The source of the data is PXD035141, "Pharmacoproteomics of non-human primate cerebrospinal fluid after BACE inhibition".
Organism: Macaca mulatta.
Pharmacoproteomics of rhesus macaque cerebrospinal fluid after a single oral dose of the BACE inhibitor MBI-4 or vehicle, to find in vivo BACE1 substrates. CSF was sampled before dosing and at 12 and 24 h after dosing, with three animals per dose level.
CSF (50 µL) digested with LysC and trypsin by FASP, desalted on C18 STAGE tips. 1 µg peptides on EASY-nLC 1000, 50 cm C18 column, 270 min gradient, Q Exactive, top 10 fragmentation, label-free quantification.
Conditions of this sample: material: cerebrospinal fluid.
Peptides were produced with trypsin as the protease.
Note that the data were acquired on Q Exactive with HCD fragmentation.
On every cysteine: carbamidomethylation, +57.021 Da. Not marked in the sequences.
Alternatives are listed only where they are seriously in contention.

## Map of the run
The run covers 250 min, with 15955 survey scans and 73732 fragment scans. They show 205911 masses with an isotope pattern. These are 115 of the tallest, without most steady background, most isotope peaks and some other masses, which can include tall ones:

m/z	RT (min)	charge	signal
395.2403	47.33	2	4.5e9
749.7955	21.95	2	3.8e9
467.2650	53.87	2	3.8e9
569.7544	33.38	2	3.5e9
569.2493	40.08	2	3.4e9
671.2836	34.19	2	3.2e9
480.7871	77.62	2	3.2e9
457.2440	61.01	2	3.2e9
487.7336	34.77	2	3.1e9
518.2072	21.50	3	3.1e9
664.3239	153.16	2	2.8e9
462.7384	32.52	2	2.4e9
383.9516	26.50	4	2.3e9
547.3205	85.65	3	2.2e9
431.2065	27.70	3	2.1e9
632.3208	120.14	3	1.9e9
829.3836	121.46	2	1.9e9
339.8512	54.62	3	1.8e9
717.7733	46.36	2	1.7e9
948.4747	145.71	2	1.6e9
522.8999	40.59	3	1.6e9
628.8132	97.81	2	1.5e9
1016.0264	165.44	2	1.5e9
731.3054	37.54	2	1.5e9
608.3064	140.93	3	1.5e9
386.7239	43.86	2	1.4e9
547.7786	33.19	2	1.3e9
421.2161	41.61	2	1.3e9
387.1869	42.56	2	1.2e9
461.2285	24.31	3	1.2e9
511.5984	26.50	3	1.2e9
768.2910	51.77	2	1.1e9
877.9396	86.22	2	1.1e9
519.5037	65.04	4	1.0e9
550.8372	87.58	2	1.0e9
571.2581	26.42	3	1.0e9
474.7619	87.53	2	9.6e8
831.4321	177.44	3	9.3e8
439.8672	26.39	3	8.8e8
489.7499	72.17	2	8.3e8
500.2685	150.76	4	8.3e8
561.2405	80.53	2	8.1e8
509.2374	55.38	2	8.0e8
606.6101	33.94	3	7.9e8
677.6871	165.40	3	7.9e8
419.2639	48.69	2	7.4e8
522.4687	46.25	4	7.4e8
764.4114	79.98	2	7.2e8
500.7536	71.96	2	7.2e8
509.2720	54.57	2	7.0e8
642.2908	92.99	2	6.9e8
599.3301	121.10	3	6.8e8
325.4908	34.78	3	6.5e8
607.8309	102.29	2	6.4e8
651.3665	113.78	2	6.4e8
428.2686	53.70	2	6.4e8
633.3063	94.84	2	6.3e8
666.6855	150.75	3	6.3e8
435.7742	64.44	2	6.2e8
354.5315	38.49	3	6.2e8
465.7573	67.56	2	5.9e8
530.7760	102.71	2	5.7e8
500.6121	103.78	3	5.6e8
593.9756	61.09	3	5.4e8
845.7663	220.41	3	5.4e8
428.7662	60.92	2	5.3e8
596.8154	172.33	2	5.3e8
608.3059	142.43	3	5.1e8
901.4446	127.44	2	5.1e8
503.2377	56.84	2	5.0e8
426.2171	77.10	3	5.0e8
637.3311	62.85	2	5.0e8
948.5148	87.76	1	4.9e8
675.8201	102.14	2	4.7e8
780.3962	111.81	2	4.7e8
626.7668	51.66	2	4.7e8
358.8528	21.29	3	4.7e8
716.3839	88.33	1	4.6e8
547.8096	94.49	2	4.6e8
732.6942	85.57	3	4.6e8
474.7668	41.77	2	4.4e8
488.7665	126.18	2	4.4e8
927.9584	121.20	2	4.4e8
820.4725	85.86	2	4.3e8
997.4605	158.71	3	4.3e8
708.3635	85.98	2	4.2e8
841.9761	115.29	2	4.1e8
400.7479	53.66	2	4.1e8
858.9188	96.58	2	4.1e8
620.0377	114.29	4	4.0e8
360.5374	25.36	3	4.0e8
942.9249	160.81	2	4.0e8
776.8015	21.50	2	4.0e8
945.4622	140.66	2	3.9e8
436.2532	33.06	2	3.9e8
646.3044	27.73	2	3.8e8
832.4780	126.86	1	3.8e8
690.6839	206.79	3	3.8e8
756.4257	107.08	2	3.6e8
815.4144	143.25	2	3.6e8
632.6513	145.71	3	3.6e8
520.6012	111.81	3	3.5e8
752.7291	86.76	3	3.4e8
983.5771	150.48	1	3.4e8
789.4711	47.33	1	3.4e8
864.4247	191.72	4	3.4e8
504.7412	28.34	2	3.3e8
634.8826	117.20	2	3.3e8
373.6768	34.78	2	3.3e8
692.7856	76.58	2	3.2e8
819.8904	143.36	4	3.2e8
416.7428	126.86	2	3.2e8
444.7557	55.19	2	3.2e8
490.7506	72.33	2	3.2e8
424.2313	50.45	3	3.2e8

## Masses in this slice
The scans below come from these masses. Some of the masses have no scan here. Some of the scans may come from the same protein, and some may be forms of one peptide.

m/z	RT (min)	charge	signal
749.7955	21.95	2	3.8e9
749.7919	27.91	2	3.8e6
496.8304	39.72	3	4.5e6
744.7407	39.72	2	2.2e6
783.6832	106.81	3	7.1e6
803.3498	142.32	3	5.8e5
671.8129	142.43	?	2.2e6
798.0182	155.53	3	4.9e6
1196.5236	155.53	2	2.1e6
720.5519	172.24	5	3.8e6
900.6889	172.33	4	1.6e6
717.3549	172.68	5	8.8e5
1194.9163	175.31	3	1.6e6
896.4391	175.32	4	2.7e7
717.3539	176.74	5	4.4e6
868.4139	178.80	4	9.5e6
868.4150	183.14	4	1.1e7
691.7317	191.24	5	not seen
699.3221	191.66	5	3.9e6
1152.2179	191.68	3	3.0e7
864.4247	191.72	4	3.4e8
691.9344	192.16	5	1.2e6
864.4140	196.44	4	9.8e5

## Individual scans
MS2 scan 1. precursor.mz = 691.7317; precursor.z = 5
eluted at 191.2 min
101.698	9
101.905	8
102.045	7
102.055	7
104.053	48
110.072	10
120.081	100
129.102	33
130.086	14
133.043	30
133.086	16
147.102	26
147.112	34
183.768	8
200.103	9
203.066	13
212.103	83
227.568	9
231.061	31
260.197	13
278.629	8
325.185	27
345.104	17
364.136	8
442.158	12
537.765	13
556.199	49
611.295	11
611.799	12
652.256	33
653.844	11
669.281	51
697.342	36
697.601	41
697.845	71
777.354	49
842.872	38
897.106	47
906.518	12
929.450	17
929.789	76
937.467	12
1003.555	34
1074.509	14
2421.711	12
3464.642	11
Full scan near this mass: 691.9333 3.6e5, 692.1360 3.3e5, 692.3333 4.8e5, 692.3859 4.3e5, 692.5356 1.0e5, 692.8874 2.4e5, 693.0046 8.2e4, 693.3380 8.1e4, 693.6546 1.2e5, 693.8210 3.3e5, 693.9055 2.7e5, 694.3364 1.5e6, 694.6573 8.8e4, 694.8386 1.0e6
Ion assignments:
  102.055 imm E
  104.053 imm M
  110.072 imm H
  120.081 imm F
  129.102 y1-H2O
  130.086 y1-NH3
  133.043 imm C(cam)
  147.112 y1
  203.066 a2
  212.103 int NP
  231.061 b2
  260.197 y2
  325.185 int PNL
  345.104 b3
  442.158 b4
  537.765 y9 2+
  556.199 b5
  611.295 y10 2+
  611.799 y10 2+ M+1
  652.256 b6-NH3
  669.281 b6
  697.342 y12 2+
  777.354 y13 2+
  842.872 y14 2+
  897.106 y23 3+
  929.450 y24 3+
  937.467 y8
  1074.509 y9
Suggested sequence: DDNPNLPPLVRPEVDVMCTAFHDNEATFLK
ID confidence: 0.90

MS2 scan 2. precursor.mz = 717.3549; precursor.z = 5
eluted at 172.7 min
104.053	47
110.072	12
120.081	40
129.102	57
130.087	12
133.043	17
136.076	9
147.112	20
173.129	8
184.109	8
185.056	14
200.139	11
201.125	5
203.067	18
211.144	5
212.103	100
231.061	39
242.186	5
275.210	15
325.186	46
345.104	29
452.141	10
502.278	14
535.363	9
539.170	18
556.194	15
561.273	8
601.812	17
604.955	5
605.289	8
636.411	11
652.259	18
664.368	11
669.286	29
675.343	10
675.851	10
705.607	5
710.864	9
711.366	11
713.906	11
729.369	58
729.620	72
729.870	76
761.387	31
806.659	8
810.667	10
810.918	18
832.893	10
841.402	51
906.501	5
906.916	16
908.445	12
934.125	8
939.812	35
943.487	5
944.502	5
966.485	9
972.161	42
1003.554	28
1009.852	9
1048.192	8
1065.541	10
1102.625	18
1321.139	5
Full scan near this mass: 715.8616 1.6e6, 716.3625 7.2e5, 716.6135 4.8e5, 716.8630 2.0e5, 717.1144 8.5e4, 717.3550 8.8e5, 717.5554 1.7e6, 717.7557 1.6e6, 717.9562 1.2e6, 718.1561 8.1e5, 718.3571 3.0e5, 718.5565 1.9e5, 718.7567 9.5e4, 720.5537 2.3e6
Against scan 1, this peptide measures about 128.12 Da heavier. Shared peaks include scan 1's b2, b3, b5, b6 and y1. Shifted by that mass, divided by the ion's charge: that scan's y9 2+ to 601.812 (y10 2+ here), y10 2+ to 675.343 (y11 2+ here), y12 2+ to 761.387 (y13 2+ here), y13 2+ to 841.402 (y14 2+ here), y14 2+ to 906.916 (y15 2+ here).
Ion assignments:
  104.053 imm M
  110.072 imm H
  120.081 imm F
  129.102 y1-H2O
  130.087 y1-NH3
  133.043 imm C(cam)
  147.112 y1
  184.109 int NP-CO
  203.067 a2
  211.144 int LP
  212.103 int NP
  231.061 b2
  242.186 int LK
  275.210 y2
  325.186 int PNL
  345.104 b3
  535.363 y4
  539.170 b5-NH3
  556.194 b5
  561.273 y14 3+
  601.812 y10 2+
  604.955 y15 3+
  605.289 y15 3+ M+1
  636.411 y5
  652.259 b6-NH3
  669.286 b6
  675.343 y11 2+
  675.851 y11 2+ M+1
  710.864 y12 2+
  711.366 y12 2+ M+1
  729.369 b13 2+
  729.870 b13 2+ M+1
  761.387 y13 2+
  832.893 y14-NH3 2+
  841.402 y14 2+
  906.916 y15 2+
  939.812 y24 3+
  972.161 y25 3+
  1009.852 y26 3+
  1065.541 y9
Suggested sequence: DDNPNLPPLVRPEVDVMCTAFHDNEATFLKK
ID confidence: 0.99

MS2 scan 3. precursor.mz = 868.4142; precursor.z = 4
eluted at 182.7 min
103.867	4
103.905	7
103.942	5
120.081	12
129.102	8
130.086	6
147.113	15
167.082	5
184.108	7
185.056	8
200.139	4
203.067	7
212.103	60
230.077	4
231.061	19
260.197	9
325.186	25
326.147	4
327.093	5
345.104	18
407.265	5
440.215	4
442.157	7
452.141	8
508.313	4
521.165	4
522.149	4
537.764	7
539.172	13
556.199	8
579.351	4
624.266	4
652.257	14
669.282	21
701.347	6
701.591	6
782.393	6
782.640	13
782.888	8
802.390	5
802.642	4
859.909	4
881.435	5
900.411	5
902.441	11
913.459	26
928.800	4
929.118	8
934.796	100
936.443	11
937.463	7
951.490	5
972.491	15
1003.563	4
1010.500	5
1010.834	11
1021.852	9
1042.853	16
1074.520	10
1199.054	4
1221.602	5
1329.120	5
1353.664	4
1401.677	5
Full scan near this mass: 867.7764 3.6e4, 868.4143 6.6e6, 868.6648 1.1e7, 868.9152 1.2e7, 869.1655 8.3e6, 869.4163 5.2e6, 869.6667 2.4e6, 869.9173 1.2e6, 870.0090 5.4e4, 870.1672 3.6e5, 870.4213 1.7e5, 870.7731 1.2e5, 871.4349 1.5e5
Against scan 1, this peptide measures about 16.01 Da heavier. The peaks in common include scan 1's b4, b5, b6, y1, y2, y8, y9 and y9 2+. Moved by the same mass, divided by the ion's charge: scan 1's y23 3+ to 902.441, y24 3+ to 934.796.
Ion assignments:
  120.081 imm F
  129.102 y1-H2O
  130.086 y1-NH3
  147.113 y1
  184.108 int NP-CO
  203.067 a2
  212.103 int NP
  230.077 int DN
  231.061 b2
  260.197 y2
  325.186 int PNL
  326.147 int NPN
  327.093 b3-H2O
  345.104 b3
  407.265 y3
  442.157 b4
  508.313 y4
  537.764 y9 2+
  539.172 b5-NH3
  556.199 b5
  579.351 y5
  652.257 b6-NH3
  669.282 b6
  782.393 y27 4+
  782.640 y27 4+ M+1
  782.888 y27 4+ M+2
  900.411 y15 2+
  902.441 y23 3+
  934.796 y24 3+
  937.463 y8
  972.491 y25 3+
  1010.500 y26 3+
  1010.834 y26 3+ M+1
  1042.853 y27 3+
  1074.520 y9
  1199.054 b21 2+
  1401.677 y24 2+
Suggested sequence: DDNPNLPPLVRPEVDVM(ox)CTAFHDNEATFLK
ID confidence: 0.99

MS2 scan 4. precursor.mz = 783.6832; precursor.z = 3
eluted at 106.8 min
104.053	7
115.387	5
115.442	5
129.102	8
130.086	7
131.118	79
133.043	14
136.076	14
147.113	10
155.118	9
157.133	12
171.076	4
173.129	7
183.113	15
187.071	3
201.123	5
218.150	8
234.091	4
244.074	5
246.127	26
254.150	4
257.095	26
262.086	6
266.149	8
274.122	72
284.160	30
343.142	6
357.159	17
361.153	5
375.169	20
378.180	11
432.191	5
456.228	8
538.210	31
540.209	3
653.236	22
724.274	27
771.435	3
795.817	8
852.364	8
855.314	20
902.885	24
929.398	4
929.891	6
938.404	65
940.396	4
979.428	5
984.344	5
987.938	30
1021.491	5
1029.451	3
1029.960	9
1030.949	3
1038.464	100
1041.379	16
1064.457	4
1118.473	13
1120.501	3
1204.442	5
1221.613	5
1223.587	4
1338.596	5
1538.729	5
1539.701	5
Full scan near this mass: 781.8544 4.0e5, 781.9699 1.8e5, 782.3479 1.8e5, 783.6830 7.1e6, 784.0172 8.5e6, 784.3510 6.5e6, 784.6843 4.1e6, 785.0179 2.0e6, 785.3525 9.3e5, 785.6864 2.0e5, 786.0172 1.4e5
Ion assignments:
  104.053 imm M
  129.102 y1-H2O
  130.086 y1-NH3
  133.043 imm C(cam)
  136.076 imm Y
  147.113 y1
  187.071 int GE
  201.123 y2-NH3
  218.150 y2
  234.091 int CT-CO
  244.074 int CT-H2O
  246.127 a2
  262.086 int CT
  274.122 b2
  357.159 b3-H2O
  361.153 y3-NH3
  375.169 b3
  378.180 y3
  432.191 int CTVA
  456.228 b4-H2O
  538.210 y4
  653.236 y5
  724.274 y6
  795.817 y13 2+
  852.364 y14 2+
  855.314 y7
  902.885 y15 2+
  929.398 y16-H2O 2+
  929.891 y16-NH3 2+
  938.404 y16 2+
  979.428 y17-NH3 2+
  987.938 y17 2+
  1029.451 y18-H2O 2+
  1038.464 y18 2+
  1041.379 y9
  1118.473 y19 2+
  1204.442 y10
Suggested sequence: LCTVATLRETYGEMADCCAK
ID confidence: 0.99

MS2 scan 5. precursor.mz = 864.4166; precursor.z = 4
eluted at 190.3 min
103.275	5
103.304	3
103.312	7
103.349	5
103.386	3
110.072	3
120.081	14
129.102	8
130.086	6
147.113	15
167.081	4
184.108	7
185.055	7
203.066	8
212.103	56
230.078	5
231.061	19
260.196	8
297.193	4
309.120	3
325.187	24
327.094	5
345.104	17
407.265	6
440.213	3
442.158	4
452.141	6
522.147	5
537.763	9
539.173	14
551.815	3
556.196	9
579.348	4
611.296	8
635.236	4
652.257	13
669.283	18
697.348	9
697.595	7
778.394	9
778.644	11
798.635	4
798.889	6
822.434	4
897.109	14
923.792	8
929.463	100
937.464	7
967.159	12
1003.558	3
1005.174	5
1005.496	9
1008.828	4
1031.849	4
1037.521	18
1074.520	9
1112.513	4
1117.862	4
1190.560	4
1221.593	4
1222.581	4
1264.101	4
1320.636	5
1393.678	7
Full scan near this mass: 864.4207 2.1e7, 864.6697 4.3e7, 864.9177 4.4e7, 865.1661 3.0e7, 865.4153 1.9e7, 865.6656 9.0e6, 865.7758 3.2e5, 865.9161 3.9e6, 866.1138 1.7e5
Same neutral mass as scan 1, in a different charge state. Recurring here: that scan's y2, y8, y9, y9 2+, y10 2+, y12 2+, y23 3+ and y24 3+.
Ion assignments:
  110.072 imm H
  120.081 imm F
  129.102 y1-H2O
  130.086 y1-NH3
  147.113 y1
  184.108 int NP-CO
  203.066 a2
  212.103 int NP
  230.078 int DN
  231.061 b2
  260.196 y2
  325.187 int PNL
  327.094 b3-H2O
  345.104 b3
  407.265 y3
  442.158 b4
  537.763 y9 2+
  539.173 b5-NH3
  556.196 b5
  579.348 y5
  611.296 y10 2+
  652.257 b6-NH3
  669.283 b6
  697.348 y12 2+
  778.394 y27 4+
  778.644 y27 4+ M+1
  822.434 y7
  897.109 y23 3+
  929.463 y24 3+
  937.464 y8
  967.159 y25 3+
  1005.174 y26 3+
  1037.521 y27 3+
  1074.520 y9
  1112.513 y19 2+
  1190.560 y20 2+
  1221.593 y10
  1393.678 y12
Suggested sequence: DDNPNLPPLVRPEVDVMCTAFHDNEATFLK
ID confidence: 0.99

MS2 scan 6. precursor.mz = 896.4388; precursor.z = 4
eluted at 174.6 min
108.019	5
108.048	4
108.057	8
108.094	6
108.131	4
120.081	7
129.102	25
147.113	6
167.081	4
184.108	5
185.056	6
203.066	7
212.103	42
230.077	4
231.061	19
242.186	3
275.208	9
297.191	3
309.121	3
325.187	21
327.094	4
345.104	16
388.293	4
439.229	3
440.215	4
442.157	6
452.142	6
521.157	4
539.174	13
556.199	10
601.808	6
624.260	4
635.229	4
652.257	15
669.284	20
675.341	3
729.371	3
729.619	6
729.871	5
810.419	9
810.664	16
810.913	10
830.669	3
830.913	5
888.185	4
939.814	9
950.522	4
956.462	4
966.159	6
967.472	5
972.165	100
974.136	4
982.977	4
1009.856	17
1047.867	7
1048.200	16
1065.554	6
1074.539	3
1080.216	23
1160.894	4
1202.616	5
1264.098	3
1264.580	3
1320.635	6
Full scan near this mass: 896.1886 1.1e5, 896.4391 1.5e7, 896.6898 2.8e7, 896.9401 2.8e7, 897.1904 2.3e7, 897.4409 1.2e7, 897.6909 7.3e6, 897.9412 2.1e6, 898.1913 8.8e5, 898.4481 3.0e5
The same neutral mass as scan 2, at another charge, but 2 min later. Recurring here: scan 2's y1, y2, y9, y10 2+, y11 2+, y24 3+, y25 3+ and y26 3+.
Ion assignments:
  120.081 imm F
  129.102 y1-H2O
  147.113 y1
  184.108 int NP-CO
  203.066 a2
  212.103 int NP
  230.077 int DN
  231.061 b2
  242.186 int LK
  275.208 y2
  325.187 int PNL
  327.094 b3-H2O
  345.104 b3
  388.293 y3
  439.229 int NPNL
  442.157 b4
  539.174 b5-NH3
  556.199 b5
  601.808 y10 2+
  652.257 b6-NH3
  669.284 b6
  675.341 y11 2+
  729.371 b13 2+
  729.871 b13 2+ M+1
  810.419 y28 4+
  810.664 y28 4+ M+1
  810.913 y28 4+ M+2
  939.814 y24 3+
  950.522 y8
  956.462 y16 2+
  972.165 y25 3+
  1009.856 y26 3+
  1047.867 y27 3+
  1048.200 y27 3+ M+1
  1065.554 y9
  1080.216 y28 3+
  1202.616 y10
Suggested sequence: DDNPNLPPLVRPEVDVMCTAFHDNEATFLKK
ID confidence: 0.99

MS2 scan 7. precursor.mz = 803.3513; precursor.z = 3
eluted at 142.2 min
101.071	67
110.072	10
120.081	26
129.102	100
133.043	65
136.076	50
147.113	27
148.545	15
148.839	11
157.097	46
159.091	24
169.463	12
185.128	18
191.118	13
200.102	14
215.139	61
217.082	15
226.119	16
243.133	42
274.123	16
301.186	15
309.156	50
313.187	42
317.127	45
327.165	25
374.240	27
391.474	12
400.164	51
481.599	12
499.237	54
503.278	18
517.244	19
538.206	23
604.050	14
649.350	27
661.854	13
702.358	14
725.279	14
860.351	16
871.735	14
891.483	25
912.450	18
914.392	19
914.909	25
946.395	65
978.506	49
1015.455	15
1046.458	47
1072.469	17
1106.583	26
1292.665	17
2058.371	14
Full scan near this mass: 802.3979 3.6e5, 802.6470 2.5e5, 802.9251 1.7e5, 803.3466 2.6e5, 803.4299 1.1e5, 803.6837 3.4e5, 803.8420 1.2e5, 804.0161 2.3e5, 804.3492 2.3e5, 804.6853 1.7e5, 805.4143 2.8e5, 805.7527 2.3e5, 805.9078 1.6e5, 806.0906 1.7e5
Ion assignments:
  129.102 a1
  133.043 imm C(cam)
  136.076 imm Y
  147.113 y1
  157.097 b1
  317.127 b2
  400.164 b3-H2O
  499.237 b4-H2O
  517.244 b4
  538.206 y4
  860.351 y14 2+
  946.395 y16 2+
  1046.458 y18 2+
Suggested sequence: (carb)-LCTVATLRETYGEM(ox)ADCCAK
ID confidence: 0.40
Close rivals: other - 0.60

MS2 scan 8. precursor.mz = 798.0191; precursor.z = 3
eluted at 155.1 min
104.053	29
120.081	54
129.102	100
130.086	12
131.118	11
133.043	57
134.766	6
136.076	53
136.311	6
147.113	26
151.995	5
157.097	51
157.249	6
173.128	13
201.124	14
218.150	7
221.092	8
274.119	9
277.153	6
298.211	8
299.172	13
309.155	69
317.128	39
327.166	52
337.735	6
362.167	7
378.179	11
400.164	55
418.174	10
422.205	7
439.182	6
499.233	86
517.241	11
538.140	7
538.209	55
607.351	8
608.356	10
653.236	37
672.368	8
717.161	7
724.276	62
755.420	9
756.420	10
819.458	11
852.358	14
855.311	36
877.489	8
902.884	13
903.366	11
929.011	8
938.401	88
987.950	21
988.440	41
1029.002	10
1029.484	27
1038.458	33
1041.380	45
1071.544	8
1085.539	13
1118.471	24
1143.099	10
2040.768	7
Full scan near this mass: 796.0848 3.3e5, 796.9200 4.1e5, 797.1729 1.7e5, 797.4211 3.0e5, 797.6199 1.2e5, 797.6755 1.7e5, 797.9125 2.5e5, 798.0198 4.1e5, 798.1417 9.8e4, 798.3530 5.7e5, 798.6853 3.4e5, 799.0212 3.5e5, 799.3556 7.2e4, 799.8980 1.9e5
Against scan 4, the neutral mass is about 43.01 Da heavier. Recurring here: scan 4's y7, y9, y14 2+, y15 2+, y16 2+, y17 2+, y18 2+ and y19 2+. Shifted by that mass: that scan's b2 to 317.128, b3 to 418.174.
Ion assignments:
  104.053 imm M
  129.102 a1
  130.086 y1-NH3
  133.043 imm C(cam)
  136.076 imm Y
  147.113 y1
  157.097 b1
  201.124 y2-NH3
  218.150 y2
  221.092 int YG
  317.128 b2
  378.179 y3
  400.164 b3-H2O
  418.174 b3
  499.233 b4-H2O
  517.241 b4
  538.209 y4
  653.236 y5
  724.276 y6
  852.358 y14 2+
  855.311 y7
  902.884 y15 2+
  938.401 y16 2+
  987.950 y17 2+
  1038.458 y18 2+
  1041.380 y9
  1118.471 y19 2+
Suggested sequence: (carb)-LCTVATLRETYGEMADCCAK
ID confidence: 0.90

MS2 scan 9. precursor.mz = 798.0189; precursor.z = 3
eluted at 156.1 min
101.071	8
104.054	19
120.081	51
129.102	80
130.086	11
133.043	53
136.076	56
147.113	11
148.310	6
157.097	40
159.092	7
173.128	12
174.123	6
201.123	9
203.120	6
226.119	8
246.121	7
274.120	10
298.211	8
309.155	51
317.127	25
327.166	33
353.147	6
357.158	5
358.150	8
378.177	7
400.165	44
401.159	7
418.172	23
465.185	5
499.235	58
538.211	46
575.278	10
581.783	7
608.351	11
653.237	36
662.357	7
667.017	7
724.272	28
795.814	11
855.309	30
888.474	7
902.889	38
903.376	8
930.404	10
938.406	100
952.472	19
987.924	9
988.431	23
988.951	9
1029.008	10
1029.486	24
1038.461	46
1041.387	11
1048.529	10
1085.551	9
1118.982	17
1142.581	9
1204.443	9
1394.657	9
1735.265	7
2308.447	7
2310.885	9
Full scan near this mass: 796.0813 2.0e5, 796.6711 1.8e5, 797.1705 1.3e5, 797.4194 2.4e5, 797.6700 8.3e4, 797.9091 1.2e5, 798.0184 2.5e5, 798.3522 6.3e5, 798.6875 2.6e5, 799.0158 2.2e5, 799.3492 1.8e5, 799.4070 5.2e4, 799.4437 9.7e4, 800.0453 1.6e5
Same precursor as scan 8. The peaks in common include scan 8's y4, y5, y6, y7, y9, y15 2+, y16 2+ and y18 2+.
Ion assignments:
  104.054 imm M
  129.102 a1
  130.086 y1-NH3
  133.043 imm C(cam)
  136.076 imm Y
  147.113 y1
  157.097 b1
  201.123 y2-NH3
  317.127 b2
  378.177 y3
  400.165 b3-H2O
  418.172 b3
  499.235 b4-H2O
  538.211 y4
  653.237 y5
  724.272 y6
  795.814 y13 2+
  855.309 y7
  902.889 y15 2+
  938.406 y16 2+
  987.924 y17 2+
  1038.461 y18 2+
  1041.387 y9
  1204.443 y10
Suggested sequence: (carb)-LCTVATLRETYGEMADCCAK
ID confidence: 0.90

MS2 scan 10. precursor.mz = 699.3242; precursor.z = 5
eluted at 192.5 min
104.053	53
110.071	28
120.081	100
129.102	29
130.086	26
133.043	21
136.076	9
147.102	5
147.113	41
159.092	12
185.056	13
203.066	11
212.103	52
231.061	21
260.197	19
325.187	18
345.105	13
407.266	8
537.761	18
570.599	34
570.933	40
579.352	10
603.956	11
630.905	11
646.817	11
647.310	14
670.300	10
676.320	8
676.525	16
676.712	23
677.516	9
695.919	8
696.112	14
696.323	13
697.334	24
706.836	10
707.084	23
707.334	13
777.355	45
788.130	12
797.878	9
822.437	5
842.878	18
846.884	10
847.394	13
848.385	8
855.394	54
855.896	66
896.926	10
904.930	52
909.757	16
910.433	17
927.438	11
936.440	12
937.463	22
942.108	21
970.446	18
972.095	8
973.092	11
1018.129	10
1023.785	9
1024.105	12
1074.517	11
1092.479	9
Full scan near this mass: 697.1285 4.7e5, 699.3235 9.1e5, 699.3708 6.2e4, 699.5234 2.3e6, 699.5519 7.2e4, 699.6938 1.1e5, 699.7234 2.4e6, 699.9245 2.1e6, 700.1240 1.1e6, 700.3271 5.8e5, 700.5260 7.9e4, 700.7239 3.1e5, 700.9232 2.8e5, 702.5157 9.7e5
Relative to scan 5, this peptide measures about 37.95 Da heavier. Shared peaks include scan 5's y2, y3, y5, y7, y8, y9, y9 2+ and y12 2+. Moved by the same mass, divided by the ion's charge: that scan's y23 3+ to 909.757, y24 3+ to 942.108.
Ion assignments:
  104.053 imm M
  110.071 imm H
  120.081 imm F
  129.102 y1-H2O
  130.086 y1-NH3
  133.043 imm C(cam)
  147.113 y1
  203.066 a2
  212.103 int NP
  231.061 b2
  260.197 y2
  325.187 int PNL
  345.105 b3
  407.266 y3
  537.761 y9 2+
  579.352 y5
  646.817 y11 2+
  676.320 y29 5+
  676.525 y29 5+ M+1
  695.919 precursor-NH3 5+
  697.334 y12 2+
  777.355 y13 2+
  822.437 y7
  842.878 y14 2+
  846.884 b15-NH3 2+
  855.394 b15 2+
  855.896 b15 2+ M+1
  904.930 b16 2+
  909.757 y23 3+
  937.463 y8
  942.108 y24 3+
  970.446 b17 2+
  972.095 b25 3+
  1074.517 y9
  1092.479 b19-NH3 2+
Suggested sequence: DDNPNLPPLVRPEVDVMCTAFHDNEATFLK with a calcium ion in place of two protons (+37.947 Da) (unlocalised)
ID confidence: 0.90

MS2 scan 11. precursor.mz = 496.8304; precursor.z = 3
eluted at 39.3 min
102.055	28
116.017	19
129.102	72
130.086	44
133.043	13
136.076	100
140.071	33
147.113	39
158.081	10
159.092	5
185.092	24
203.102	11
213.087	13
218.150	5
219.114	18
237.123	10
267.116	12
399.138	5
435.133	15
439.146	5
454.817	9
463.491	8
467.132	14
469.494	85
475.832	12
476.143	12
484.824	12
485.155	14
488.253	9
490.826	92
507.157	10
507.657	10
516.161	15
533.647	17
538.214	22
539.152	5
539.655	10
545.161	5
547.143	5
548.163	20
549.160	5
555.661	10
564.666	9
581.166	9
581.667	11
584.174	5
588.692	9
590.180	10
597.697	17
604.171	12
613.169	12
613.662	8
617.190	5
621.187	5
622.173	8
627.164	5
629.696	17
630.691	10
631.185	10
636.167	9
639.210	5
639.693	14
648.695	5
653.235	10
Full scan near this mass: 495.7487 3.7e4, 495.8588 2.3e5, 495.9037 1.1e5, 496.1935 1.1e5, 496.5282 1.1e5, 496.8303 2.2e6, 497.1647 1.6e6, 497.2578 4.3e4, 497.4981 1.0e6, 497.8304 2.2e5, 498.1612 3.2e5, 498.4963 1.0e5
Relative to scan 4, this peptide measures about 860.56 Da lighter. Shared peaks include that scan's y1, y2, y4 and y5.
Ion assignments:
  102.055 a1
  129.102 y1-H2O
  130.086 y1-NH3
  133.043 imm C(cam)
  136.076 imm Y
  147.113 y1
  203.102 a2
  213.087 b2-H2O
  218.150 y2
  490.826 precursor-H2O 3+
  538.214 y4
  539.655 y9-NH3 2+
  548.163 y9 2+
  597.697 y10-CH4SO 2+
  621.187 y10-NH3 2+
  629.696 y10 2+
  653.235 y5
Suggested sequence: ETYGEM(ox)ADCCAK + a calcium ion in place of two protons (+37.947 Da) (site open)
ID confidence: 0.90

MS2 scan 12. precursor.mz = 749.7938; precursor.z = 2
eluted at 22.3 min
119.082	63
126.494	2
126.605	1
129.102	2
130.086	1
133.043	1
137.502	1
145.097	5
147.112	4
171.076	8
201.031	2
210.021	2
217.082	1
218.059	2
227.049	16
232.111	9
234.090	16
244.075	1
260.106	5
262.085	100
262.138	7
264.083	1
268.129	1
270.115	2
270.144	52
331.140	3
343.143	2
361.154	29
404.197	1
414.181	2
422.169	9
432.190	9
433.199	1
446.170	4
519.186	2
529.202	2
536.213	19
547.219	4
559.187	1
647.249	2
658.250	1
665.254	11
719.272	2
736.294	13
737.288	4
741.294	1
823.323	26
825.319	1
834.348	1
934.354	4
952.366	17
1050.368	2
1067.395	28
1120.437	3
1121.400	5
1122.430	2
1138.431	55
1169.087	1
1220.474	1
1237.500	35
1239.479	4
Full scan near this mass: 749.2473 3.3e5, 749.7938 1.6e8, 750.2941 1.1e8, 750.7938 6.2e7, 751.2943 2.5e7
Ion assignments:
  129.102 y1-H2O
  130.086 y1-NH3
  133.043 imm C(cam)
  147.112 y1
  217.082 int ES
  232.111 int CV-CO
  234.090 a2
  244.075 b2-H2O
  260.106 int CV
  262.085 b2
  262.138 y2
  331.140 int CVA
  343.143 b3-H2O
  361.154 b3
  404.197 a4
  414.181 b4-H2O
  422.169 y3
  432.190 b4
  446.170 int CVAD
  519.186 y4-NH3
  529.202 b5-H2O
  536.213 y4
  547.219 b5
  647.249 y5-H2O
  658.250 b6-H2O
  665.254 y5
  719.272 y6-NH3
  736.294 y6
  823.323 y7
  934.354 y8-H2O
  952.366 y8
  1050.368 y9-NH3
  1067.395 y9
  1121.400 y10-NH3
  1138.431 y10
  1220.474 y11-NH3
  1237.500 y11
Suggested sequence: TCVADESAENCDK
ID confidence: 0.99

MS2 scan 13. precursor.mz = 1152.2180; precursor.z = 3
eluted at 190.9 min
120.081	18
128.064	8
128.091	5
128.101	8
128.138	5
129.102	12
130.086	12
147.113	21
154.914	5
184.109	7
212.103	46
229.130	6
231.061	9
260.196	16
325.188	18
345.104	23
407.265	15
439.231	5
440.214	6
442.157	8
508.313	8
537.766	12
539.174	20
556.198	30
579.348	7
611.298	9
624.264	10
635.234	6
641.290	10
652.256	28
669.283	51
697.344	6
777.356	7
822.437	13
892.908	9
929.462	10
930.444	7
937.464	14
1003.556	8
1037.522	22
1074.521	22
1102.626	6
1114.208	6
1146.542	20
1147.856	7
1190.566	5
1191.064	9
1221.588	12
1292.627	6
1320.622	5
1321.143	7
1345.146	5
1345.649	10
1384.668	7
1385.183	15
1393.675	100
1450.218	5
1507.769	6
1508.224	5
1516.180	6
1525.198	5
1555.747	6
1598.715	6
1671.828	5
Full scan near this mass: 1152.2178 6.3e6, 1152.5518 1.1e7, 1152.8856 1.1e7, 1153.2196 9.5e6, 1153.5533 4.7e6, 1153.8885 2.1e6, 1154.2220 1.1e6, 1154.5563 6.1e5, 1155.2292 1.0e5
The same neutral mass as scan 5, at another charge. The peaks in common include scan 5's y9, y9 2+, y10, y10 2+, y12, y12 2+, y20 2+ and y27 3+.
Ion assignments:
  120.081 imm F
  129.102 y1-H2O
  130.086 y1-NH3
  147.113 y1
  184.109 int NP-CO
  212.103 int NP
  231.061 b2
  260.196 y2
  325.188 int PNL
  345.104 b3
  407.265 y3
  439.231 int NPNL
  442.157 b4
  508.313 y4
  537.766 y9 2+
  539.174 b5-NH3
  556.198 b5
  579.348 y5
  611.298 y10 2+
  641.290 a6
  652.256 b6-NH3
  669.283 b6
  697.344 y12 2+
  777.356 y13 2+
  822.437 y7
  937.464 y8
  1037.522 y27 3+
  1074.521 y9
  1146.542 precursor-NH3 3+
  1190.566 y20 2+
  1191.064 b21 2+
  1221.588 y10
  1292.627 y11
  1345.146 y23 2+
  1345.649 y23 2+ M+1
  1384.668 y24-H2O 2+
  1385.183 y24-NH3 2+
  1393.675 y12
  1450.218 y25 2+
  1516.180 b27-NH3 2+
  1671.828 b15
Suggested sequence: DDNPNLPPLVRPEVDVMCTAFHDNEATFLK
ID confidence: 0.99

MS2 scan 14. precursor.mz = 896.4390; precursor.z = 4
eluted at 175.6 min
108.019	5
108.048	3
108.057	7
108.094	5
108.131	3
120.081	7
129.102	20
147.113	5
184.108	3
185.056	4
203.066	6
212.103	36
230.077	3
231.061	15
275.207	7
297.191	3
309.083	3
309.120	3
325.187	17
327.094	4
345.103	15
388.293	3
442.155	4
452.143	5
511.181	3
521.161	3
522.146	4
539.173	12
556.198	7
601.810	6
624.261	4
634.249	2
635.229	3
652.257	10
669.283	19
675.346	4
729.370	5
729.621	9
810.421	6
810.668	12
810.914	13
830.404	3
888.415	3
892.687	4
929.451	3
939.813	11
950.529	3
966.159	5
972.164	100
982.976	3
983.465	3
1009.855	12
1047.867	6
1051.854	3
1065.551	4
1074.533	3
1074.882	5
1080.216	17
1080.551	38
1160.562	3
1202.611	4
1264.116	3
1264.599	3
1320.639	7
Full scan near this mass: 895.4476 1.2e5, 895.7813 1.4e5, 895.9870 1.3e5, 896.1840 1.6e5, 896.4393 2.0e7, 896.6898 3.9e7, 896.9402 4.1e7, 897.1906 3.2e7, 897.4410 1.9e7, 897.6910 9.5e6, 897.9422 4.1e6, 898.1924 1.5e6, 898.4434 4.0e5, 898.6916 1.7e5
The same precursor as scan 6. The peaks in common include that scan's y10, y10 2+, y11 2+, y24 3+, y25 3+, y26 3+, y27 3+ and y28 3+.
Ion assignments:
  120.081 imm F
  129.102 y1-H2O
  147.113 y1
  184.108 int NP-CO
  203.066 a2
  212.103 int NP
  230.077 int DN
  231.061 b2
  275.207 y2
  325.187 int PNL
  327.094 b3-H2O
  345.103 b3
  388.293 y3
  442.155 b4
  539.173 b5-NH3
  556.198 b5
  601.810 y10 2+
  652.257 b6-NH3
  669.283 b6
  675.346 y11 2+
  729.370 b13 2+
  939.813 y24 3+
  950.529 y8
  972.164 y25 3+
  1009.855 y26 3+
  1047.867 y27 3+
  1065.551 y9
  1080.216 y28 3+
  1080.551 y28 3+ M+1
  1202.611 y10
Suggested sequence: DDNPNLPPLVRPEVDVMCTAFHDNEATFLKK
ID confidence: 0.90

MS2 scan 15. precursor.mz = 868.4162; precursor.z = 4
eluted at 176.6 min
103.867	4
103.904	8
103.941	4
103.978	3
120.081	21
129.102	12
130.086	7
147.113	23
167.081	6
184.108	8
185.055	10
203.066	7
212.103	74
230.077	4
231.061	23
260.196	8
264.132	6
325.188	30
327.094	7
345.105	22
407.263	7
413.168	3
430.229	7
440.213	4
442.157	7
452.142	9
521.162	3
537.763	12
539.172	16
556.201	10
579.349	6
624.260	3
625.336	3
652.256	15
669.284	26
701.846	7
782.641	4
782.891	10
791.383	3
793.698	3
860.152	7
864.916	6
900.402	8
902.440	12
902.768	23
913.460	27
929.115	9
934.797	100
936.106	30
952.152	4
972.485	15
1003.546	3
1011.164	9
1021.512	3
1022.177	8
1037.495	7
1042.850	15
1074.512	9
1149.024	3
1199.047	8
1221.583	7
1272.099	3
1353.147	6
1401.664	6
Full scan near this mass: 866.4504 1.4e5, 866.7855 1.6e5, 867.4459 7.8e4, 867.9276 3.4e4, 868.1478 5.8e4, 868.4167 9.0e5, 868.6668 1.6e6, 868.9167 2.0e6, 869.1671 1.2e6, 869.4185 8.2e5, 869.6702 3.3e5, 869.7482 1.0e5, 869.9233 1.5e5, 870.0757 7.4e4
Same precursor as scan 3, but 6 min earlier. The peaks in common include that scan's y9, y9 2+, y15 2+, y23 3+, y24 2+, y24 3+, y25 3+ and y27 3+.
Ion assignments:
  120.081 imm F
  129.102 y1-H2O
  130.086 y1-NH3
  147.113 y1
  184.108 int NP-CO
  203.066 a2
  212.103 int NP
  230.077 int DN
  231.061 b2
  260.196 y2
  325.188 int PNL
  327.094 b3-H2O
  345.105 b3
  407.263 y3
  442.157 b4
  537.763 y9 2+
  539.172 b5-NH3
  556.201 b5
  579.349 y5
  652.256 b6-NH3
  669.284 b6
  900.402 y15 2+
  902.440 y23 3+
  902.768 y23 3+ M+1
  934.797 y24 3+
  972.485 y25 3+
  1042.850 y27 3+
  1074.512 y9
  1199.047 b21 2+
  1221.583 y10
  1353.147 y23 2+
  1401.664 y24 2+
Suggested sequence: DDNPNLPPLVRPEVDVM(ox)CTAFHDNEATFLK
ID confidence: 0.90

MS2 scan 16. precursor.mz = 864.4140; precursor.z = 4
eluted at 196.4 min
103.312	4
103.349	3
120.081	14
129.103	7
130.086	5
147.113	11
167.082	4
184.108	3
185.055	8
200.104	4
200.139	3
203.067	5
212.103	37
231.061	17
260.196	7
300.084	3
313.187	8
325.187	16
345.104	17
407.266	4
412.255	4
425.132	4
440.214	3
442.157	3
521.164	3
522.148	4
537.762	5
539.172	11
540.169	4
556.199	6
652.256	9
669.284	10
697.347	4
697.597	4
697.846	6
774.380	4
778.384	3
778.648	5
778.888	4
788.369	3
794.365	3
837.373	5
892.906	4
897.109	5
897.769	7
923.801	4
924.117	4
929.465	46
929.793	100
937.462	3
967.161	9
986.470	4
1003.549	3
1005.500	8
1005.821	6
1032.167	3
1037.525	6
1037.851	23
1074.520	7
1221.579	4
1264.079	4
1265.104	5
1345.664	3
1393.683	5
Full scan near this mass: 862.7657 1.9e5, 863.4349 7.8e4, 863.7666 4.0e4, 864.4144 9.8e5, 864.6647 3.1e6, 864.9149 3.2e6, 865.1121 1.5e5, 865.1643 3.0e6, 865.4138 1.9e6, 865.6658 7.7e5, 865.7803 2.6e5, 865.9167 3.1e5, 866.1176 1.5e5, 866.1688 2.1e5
The same neutral mass as scan 1, at another charge, but 5 min later. The peaks in common include scan 1's y1, y2, y8, y9, y9 2+, y12 2+, y23 3+ and y24 3+.
Ion assignments:
  120.081 imm F
  129.103 y1-H2O
  130.086 y1-NH3
  147.113 y1
  203.067 a2
  231.061 b2
  260.196 y2
  325.187 int PNL
  345.104 b3
  407.266 y3
  425.132 b4-NH3
  442.157 b4
  537.762 y9 2+
  539.172 b5-NH3
  556.199 b5
  652.256 b6-NH3
  669.284 b6
  697.347 y12 2+
  697.846 y12 2+ M+1
  897.109 y23 3+
  929.465 y24 3+
  929.793 y24 3+ M+1
  937.462 y8
  967.161 y25 3+
  1037.525 y27 3+
  1074.520 y9
  1221.579 y10
  1393.683 y12
Suggested sequence: DDNPNLPPLVRPEVDVMCTAFHDNEATFLK
ID confidence: 0.90

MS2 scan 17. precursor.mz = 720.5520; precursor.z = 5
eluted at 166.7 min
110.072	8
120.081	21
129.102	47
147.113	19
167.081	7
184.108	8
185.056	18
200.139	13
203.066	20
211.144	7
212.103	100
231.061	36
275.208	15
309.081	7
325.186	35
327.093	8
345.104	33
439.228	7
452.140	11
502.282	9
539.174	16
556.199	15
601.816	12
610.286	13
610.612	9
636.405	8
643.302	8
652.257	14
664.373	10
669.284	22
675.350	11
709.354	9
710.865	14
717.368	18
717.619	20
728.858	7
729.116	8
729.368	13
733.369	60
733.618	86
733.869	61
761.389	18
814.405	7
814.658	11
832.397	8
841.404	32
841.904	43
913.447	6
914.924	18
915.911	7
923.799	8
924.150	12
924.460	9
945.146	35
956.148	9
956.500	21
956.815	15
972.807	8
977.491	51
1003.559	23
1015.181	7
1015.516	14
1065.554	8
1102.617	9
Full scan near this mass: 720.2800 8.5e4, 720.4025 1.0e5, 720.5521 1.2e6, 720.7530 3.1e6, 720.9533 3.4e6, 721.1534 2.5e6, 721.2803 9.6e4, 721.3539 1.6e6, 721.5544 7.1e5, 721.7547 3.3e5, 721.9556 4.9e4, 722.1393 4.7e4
Against scan 2, this peptide measures about 15.99 Da heavier. Shared peaks include scan 2's y2, y5, y9, y10 2+, y11 2+, y12 2+, y13 2+ and y14 2+. Shifted by that mass, divided by the ion's charge: scan 2's y15 2+ to 914.924, y15 3+ to 610.286, y24 3+ to 945.146, y25 3+ to 977.491, y26 3+ to 1015.181.
Ion assignments:
  110.072 imm H
  120.081 imm F
  129.102 y1-H2O
  147.113 y1
  203.066 a2
  231.061 b2
  275.208 y2
  325.186 int PNL
  327.093 b3-H2O
  345.104 b3
  439.228 int NPNL
  539.174 b5-NH3
  556.199 b5
  601.816 y10 2+
  610.286 y15 3+
  636.405 y5
  643.302 y16 3+
  652.257 b6-NH3
  669.284 b6
  675.350 y11 2+
  710.865 y12 2+
  729.368 b13 2+
  761.389 y13 2+
  832.397 y14-H2O 2+
  841.404 y14 2+
  841.904 y14 2+ M+1
  914.924 y15 2+
  945.146 y24 3+
  977.491 y25 3+
  1015.181 y26 3+
  1015.516 y26 3+ M+1
  1065.554 y9
Suggested sequence: DDNPNLPPLVRPEVDVM(ox)CTAFHDNEATFLKK
ID confidence: 0.99

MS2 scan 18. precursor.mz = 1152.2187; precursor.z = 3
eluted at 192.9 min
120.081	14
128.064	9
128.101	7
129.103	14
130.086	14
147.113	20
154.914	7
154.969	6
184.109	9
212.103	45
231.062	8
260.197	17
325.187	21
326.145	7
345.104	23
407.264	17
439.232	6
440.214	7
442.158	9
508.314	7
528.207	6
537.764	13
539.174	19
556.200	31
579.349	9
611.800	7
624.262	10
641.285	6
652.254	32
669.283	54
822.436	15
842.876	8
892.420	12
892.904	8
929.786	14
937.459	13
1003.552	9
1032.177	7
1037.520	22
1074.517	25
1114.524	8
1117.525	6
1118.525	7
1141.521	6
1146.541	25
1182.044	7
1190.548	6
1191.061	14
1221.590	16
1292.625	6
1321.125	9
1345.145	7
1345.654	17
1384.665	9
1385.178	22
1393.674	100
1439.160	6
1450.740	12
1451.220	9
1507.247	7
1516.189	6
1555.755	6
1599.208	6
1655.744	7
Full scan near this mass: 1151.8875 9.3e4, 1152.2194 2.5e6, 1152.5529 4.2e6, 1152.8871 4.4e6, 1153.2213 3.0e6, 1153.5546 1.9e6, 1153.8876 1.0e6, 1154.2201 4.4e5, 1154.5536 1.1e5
The same precursor as scan 13, but 2 min later. Recurring here: that scan's y9, y9 2+, y10, y11, y12, y20 2+, y23 2+ and y27 3+.
Ion assignments:
  120.081 imm F
  129.103 y1-H2O
  130.086 y1-NH3
  147.113 y1
  184.109 int NP-CO
  212.103 int NP
  231.062 b2
  260.197 y2
  325.187 int PNL
  326.145 int NPN
  345.104 b3
  407.264 y3
  439.232 int NPNL
  442.158 b4
  508.314 y4
  528.207 a5
  537.764 y9 2+
  539.174 b5-NH3
  556.200 b5
  579.349 y5
  641.285 a6
  652.254 b6-NH3
  669.283 b6
  822.436 y7
  842.876 y14 2+
  892.420 y15 2+
  937.459 y8
  1037.520 y27 3+
  1074.517 y9
  1117.525 b20 2+
  1146.541 precursor-NH3 3+
  1182.044 b21-H2O 2+
  1190.548 y20 2+
  1191.061 b21 2+
  1221.590 y10
  1292.625 y11
  1345.145 y23 2+
  1345.654 y23 2+ M+1
  1384.665 y24-H2O 2+
  1385.178 y24-NH3 2+
  1393.674 y12
  1507.247 y26 2+
  1516.189 b27-NH3 2+
  1555.755 y27 2+
Suggested sequence: DDNPNLPPLVRPEVDVMCTAFHDNEATFLK
ID confidence: 0.99

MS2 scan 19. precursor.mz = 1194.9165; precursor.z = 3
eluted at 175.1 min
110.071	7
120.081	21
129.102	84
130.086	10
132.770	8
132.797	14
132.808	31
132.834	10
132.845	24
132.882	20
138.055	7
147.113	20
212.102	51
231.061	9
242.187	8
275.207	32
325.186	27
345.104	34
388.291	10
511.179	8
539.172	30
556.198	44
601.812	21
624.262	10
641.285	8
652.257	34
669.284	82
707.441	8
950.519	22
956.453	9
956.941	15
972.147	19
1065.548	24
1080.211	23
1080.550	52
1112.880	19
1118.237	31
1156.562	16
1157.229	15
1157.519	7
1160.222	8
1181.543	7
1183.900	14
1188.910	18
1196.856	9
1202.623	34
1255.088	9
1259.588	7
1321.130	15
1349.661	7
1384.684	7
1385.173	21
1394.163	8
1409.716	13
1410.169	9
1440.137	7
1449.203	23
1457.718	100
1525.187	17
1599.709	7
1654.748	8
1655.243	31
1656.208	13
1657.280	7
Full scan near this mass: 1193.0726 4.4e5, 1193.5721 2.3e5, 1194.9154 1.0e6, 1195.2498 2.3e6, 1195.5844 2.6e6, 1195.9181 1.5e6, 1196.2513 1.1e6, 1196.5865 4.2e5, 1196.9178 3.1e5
Same neutral mass as scan 14, at another charge. Recurring here: that scan's y1, y2, y3, y8, y9, y10, y10 2+ and y28 3+.
Ion assignments:
  110.071 imm H
  120.081 imm F
  129.102 y1-H2O
  130.086 y1-NH3
  147.113 y1
  212.102 int NP
  231.061 b2
  242.187 int LK
  275.207 y2
  325.186 int PNL
  345.104 b3
  388.291 y3
  539.172 b5-NH3
  556.198 b5
  601.812 y10 2+
  641.285 a6
  652.257 b6-NH3
  669.284 b6
  707.441 y6
  950.519 y8
  956.453 y16 2+
  1065.548 y9
  1080.211 y28 3+
  1080.550 y28 3+ M+1
  1156.562 y30 3+
  1188.910 precursor-H2O 3+
  1202.623 y10
  1259.588 b22 2+
  1349.661 y11
  1449.203 y25-NH3 2+
  1457.718 b13
  1654.748 b29 2+
  1655.243 b29 2+ M+1
Suggested sequence: DDNPNLPPLVRPEVDVMCTAFHDNEATFLKK
ID confidence: 0.90

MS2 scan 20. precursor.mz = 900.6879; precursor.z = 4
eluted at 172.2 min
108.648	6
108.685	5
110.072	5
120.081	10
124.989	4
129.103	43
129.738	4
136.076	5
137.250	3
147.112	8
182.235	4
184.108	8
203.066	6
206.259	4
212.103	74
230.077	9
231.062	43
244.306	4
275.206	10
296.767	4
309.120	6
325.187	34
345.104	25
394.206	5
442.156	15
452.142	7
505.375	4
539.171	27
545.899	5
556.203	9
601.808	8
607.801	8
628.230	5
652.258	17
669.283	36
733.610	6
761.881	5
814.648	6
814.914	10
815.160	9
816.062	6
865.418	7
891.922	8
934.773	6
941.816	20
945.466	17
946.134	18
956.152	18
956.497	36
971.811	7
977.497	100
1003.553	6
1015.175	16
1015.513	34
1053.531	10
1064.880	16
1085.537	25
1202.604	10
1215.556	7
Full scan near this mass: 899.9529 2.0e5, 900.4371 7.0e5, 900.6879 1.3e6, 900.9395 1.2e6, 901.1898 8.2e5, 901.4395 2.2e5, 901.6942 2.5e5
Ion assignments:
  110.072 imm H
  120.081 imm F
  129.103 y1-H2O
  147.112 y1
  184.108 int NP-CO
  203.066 a2
  212.103 int NP
  230.077 int DN
  231.062 b2
  275.206 y2
  325.187 int PNL
  345.104 b3
  442.156 b4
  539.171 b5-NH3
  556.203 b5
  601.808 y10 2+
  607.801 b11-NH3 2+
  652.258 b6-NH3
  669.283 b6
  977.497 y25 3+
  1015.175 y26 3+
  1015.513 y26 3+ M+1
  1085.537 y28 3+
  1202.604 y10
Suggested sequence: DDNPNLPPLVRPEVDVM(ox)CTAFHDNEATFLKK isolated at M+1
ID confidence: 0.70
Close rivals: DDNPNLP(ox)PLVRPEVDVMCTAFHDNEATFLKK isolated at M+1 - 0.05; DDNPNLPP(ox)LVRPEVDVMCTAFHDNEATFLKK isolated at M+1 - 0.05; DDNPNLPPLVRP(ox)EVDVMCTAFHDNEATFLKK isolated at M+1 - 0.05

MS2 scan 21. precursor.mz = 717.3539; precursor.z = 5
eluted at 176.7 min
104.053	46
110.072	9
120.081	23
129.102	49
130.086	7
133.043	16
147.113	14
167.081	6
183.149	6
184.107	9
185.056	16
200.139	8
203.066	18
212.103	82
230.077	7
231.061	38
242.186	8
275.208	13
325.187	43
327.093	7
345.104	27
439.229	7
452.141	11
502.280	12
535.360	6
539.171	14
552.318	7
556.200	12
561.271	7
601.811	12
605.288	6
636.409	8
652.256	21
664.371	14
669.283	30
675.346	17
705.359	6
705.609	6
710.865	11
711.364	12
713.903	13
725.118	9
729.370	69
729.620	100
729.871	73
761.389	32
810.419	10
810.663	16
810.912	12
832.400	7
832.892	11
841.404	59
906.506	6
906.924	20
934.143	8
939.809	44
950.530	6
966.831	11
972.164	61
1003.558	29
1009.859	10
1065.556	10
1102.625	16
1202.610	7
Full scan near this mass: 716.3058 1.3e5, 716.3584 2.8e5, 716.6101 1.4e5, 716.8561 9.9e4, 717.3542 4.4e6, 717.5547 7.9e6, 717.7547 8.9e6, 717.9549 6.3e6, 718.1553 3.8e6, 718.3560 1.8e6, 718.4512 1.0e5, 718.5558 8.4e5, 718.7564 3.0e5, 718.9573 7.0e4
The same precursor as scan 2, but 4 min later. Recurring here: that scan's y12 2+, y13 2+, y14 2+, y14 3+, y15 2+, y24 3+, y25 3+ and y26 3+.
Ion assignments:
  104.053 imm M
  110.072 imm H
  120.081 imm F
  129.102 y1-H2O
  130.086 y1-NH3
  133.043 imm C(cam)
  147.113 y1
  184.107 int NP-CO
  203.066 a2
  212.103 int NP
  230.077 int DN
  231.061 b2
  242.186 int LK
  275.208 y2
  325.187 int PNL
  327.093 b3-H2O
  345.104 b3
  439.229 int NPNL
  535.360 y4
  539.171 b5-NH3
  556.200 b5
  561.271 y14 3+
  601.811 y10 2+
  636.409 y5
  652.256 b6-NH3
  669.283 b6
  675.346 y11 2+
  710.865 y12 2+
  711.364 y12 2+ M+1
  729.370 b13 2+
  729.871 b13 2+ M+1
  761.389 y13 2+
  832.400 y14-H2O 2+
  832.892 y14-NH3 2+
  841.404 y14 2+
  906.924 y15 2+
  939.809 y24 3+
  950.530 y8
  972.164 y25 3+
  1009.859 y26 3+
  1065.556 y9
  1202.610 y10
Suggested sequence: DDNPNLPPLVRPEVDVMCTAFHDNEATFLKK
ID confidence: 0.99

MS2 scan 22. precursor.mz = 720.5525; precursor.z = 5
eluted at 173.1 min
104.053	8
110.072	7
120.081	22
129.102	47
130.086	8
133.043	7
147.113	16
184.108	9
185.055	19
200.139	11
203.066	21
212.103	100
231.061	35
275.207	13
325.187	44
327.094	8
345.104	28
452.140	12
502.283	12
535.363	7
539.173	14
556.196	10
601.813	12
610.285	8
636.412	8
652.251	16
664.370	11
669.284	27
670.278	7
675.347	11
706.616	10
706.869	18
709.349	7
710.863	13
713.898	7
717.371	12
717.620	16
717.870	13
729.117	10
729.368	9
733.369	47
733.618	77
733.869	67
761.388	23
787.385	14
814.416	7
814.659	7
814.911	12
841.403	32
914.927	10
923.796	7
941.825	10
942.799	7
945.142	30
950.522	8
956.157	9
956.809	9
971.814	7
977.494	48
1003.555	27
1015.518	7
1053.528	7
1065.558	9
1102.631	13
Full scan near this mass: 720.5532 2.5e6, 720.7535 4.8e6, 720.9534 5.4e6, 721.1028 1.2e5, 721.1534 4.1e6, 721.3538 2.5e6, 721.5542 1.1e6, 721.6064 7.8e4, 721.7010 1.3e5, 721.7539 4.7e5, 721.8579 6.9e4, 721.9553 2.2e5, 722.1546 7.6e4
Same precursor as scan 17, but 6 min later. The peaks in common include scan 17's y11 2+, y12 2+, y13 2+, y14 2+, y15 2+, y15 3+, y24 3+ and y25 3+.
Ion assignments:
  104.053 imm M
  110.072 imm H
  120.081 imm F
  129.102 y1-H2O
  130.086 y1-NH3
  133.043 imm C(cam)
  147.113 y1
  203.066 a2
  231.061 b2
  275.207 y2
  325.187 int PNL
  327.094 b3-H2O
  345.104 b3
  535.363 y4
  539.173 b5-NH3
  556.196 b5
  601.813 y10 2+
  610.285 y15 3+
  636.412 y5
  652.251 b6-NH3
  669.284 b6
  675.347 y11 2+
  710.863 y12 2+
  729.368 b13 2+
  761.388 y13 2+
  841.403 y14 2+
  914.927 y15 2+
  945.142 y24 3+
  950.522 y8
  977.494 y25 3+
  1065.558 y9
Suggested sequence: DDNPNLPPLVRPEVDVM(ox)CTAFHDNEATFLKK
ID confidence: 0.99

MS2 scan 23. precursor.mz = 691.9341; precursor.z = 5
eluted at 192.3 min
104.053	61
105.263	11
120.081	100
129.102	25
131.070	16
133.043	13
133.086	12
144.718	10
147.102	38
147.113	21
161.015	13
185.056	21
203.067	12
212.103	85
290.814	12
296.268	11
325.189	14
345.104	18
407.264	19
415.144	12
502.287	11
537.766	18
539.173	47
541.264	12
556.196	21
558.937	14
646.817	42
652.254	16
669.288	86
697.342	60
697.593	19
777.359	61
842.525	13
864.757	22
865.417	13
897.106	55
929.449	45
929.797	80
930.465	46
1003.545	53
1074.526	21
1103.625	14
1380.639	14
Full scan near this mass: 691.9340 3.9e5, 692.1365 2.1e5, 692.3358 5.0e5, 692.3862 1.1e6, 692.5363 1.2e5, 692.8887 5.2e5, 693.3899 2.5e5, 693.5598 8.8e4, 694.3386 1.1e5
Ion assignments:
  104.053 imm M
  120.081 imm F
  129.102 y1-H2O
  133.043 imm C(cam)
  147.113 y1
  203.067 a2
  212.103 int NP
  325.189 int PNL
  345.104 b3
  407.264 y3
  537.766 y9 2+
  539.173 b5-NH3
  556.196 b5
  646.817 y11 2+
  652.254 b6-NH3
  669.288 b6
  697.342 y12 2+
  777.359 y13 2+
  864.757 y22 3+
  897.106 y23 3+
  929.449 y24 3+
  1074.526 y9
Suggested sequence: DDNPNLPPLVRPEVDVMCTAFHDNEATFLK isolated at M+1
ID confidence: 0.90

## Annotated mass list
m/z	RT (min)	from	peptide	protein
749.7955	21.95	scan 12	TCVADESAENCDK	ALB
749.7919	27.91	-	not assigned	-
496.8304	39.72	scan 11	ETYGEM(ox)ADCCAK with a calcium ion in place of two protons (+37.947 Da); the site is not settled	ALB
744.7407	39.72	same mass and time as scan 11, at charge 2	ETYGEM(ox)ADCCAK + a calcium ion in place of two protons (+37.947 Da) (site open)	ALB
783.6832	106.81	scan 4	LCTVATLRETYGEMADCCAK	ALB
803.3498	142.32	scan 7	(carb)-LCTVATLRETYGEM(ox)ADCCAK (only a guess)	ALB, if the peptide is right
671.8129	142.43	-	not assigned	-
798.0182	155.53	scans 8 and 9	(carb)-LCTVATLRETYGEMADCCAK	ALB
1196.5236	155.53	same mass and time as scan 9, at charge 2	(carb)-LCTVATLRETYGEMADCCAK	ALB
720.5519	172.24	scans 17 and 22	DDNPNLPPLVRPEVDVM(ox)CTAFHDNEATFLKK	ALB
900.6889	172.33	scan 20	DDNPNLPPLVRPEVDVM(ox)CTAFHDNEATFLKK isolated at M+1 (site uncertain)	ALB
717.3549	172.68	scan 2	DDNPNLPPLVRPEVDVMCTAFHDNEATFLKK	ALB
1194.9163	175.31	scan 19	DDNPNLPPLVRPEVDVMCTAFHDNEATFLKK	ALB
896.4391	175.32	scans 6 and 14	DDNPNLPPLVRPEVDVMCTAFHDNEATFLKK	ALB
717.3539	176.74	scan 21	DDNPNLPPLVRPEVDVMCTAFHDNEATFLKK	ALB
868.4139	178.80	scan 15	DDNPNLPPLVRPEVDVM(ox)CTAFHDNEATFLK	ALB
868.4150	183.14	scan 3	DDNPNLPPLVRPEVDVM(ox)CTAFHDNEATFLK	ALB
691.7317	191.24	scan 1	DDNPNLPPLVRPEVDVMCTAFHDNEATFLK	ALB
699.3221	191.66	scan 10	DDNPNLPPLVRPEVDVMCTAFHDNEATFLK, carrying a calcium ion in place of two protons (+37.947 Da) at an undetermined site	ALB
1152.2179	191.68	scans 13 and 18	DDNPNLPPLVRPEVDVMCTAFHDNEATFLK	ALB
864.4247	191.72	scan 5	DDNPNLPPLVRPEVDVMCTAFHDNEATFLK	ALB
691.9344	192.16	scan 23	DDNPNLPPLVRPEVDVMCTAFHDNEATFLK isolated at M+1	ALB
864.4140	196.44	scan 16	DDNPNLPPLVRPEVDVMCTAFHDNEATFLK	ALB

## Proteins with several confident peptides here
- Scans 1, 2, 3, 4, 5, 6, 8, 9, 10, 11, 12, 13, 14, 15, 16, 17, 18, 19, 20, 21, 22 and 23: 5 peptides of Albumin (ALB, Q28522). These scans cover residues 68-80, 90-109 and 123-153 of its 600 residues. Scan 7 may belong here too.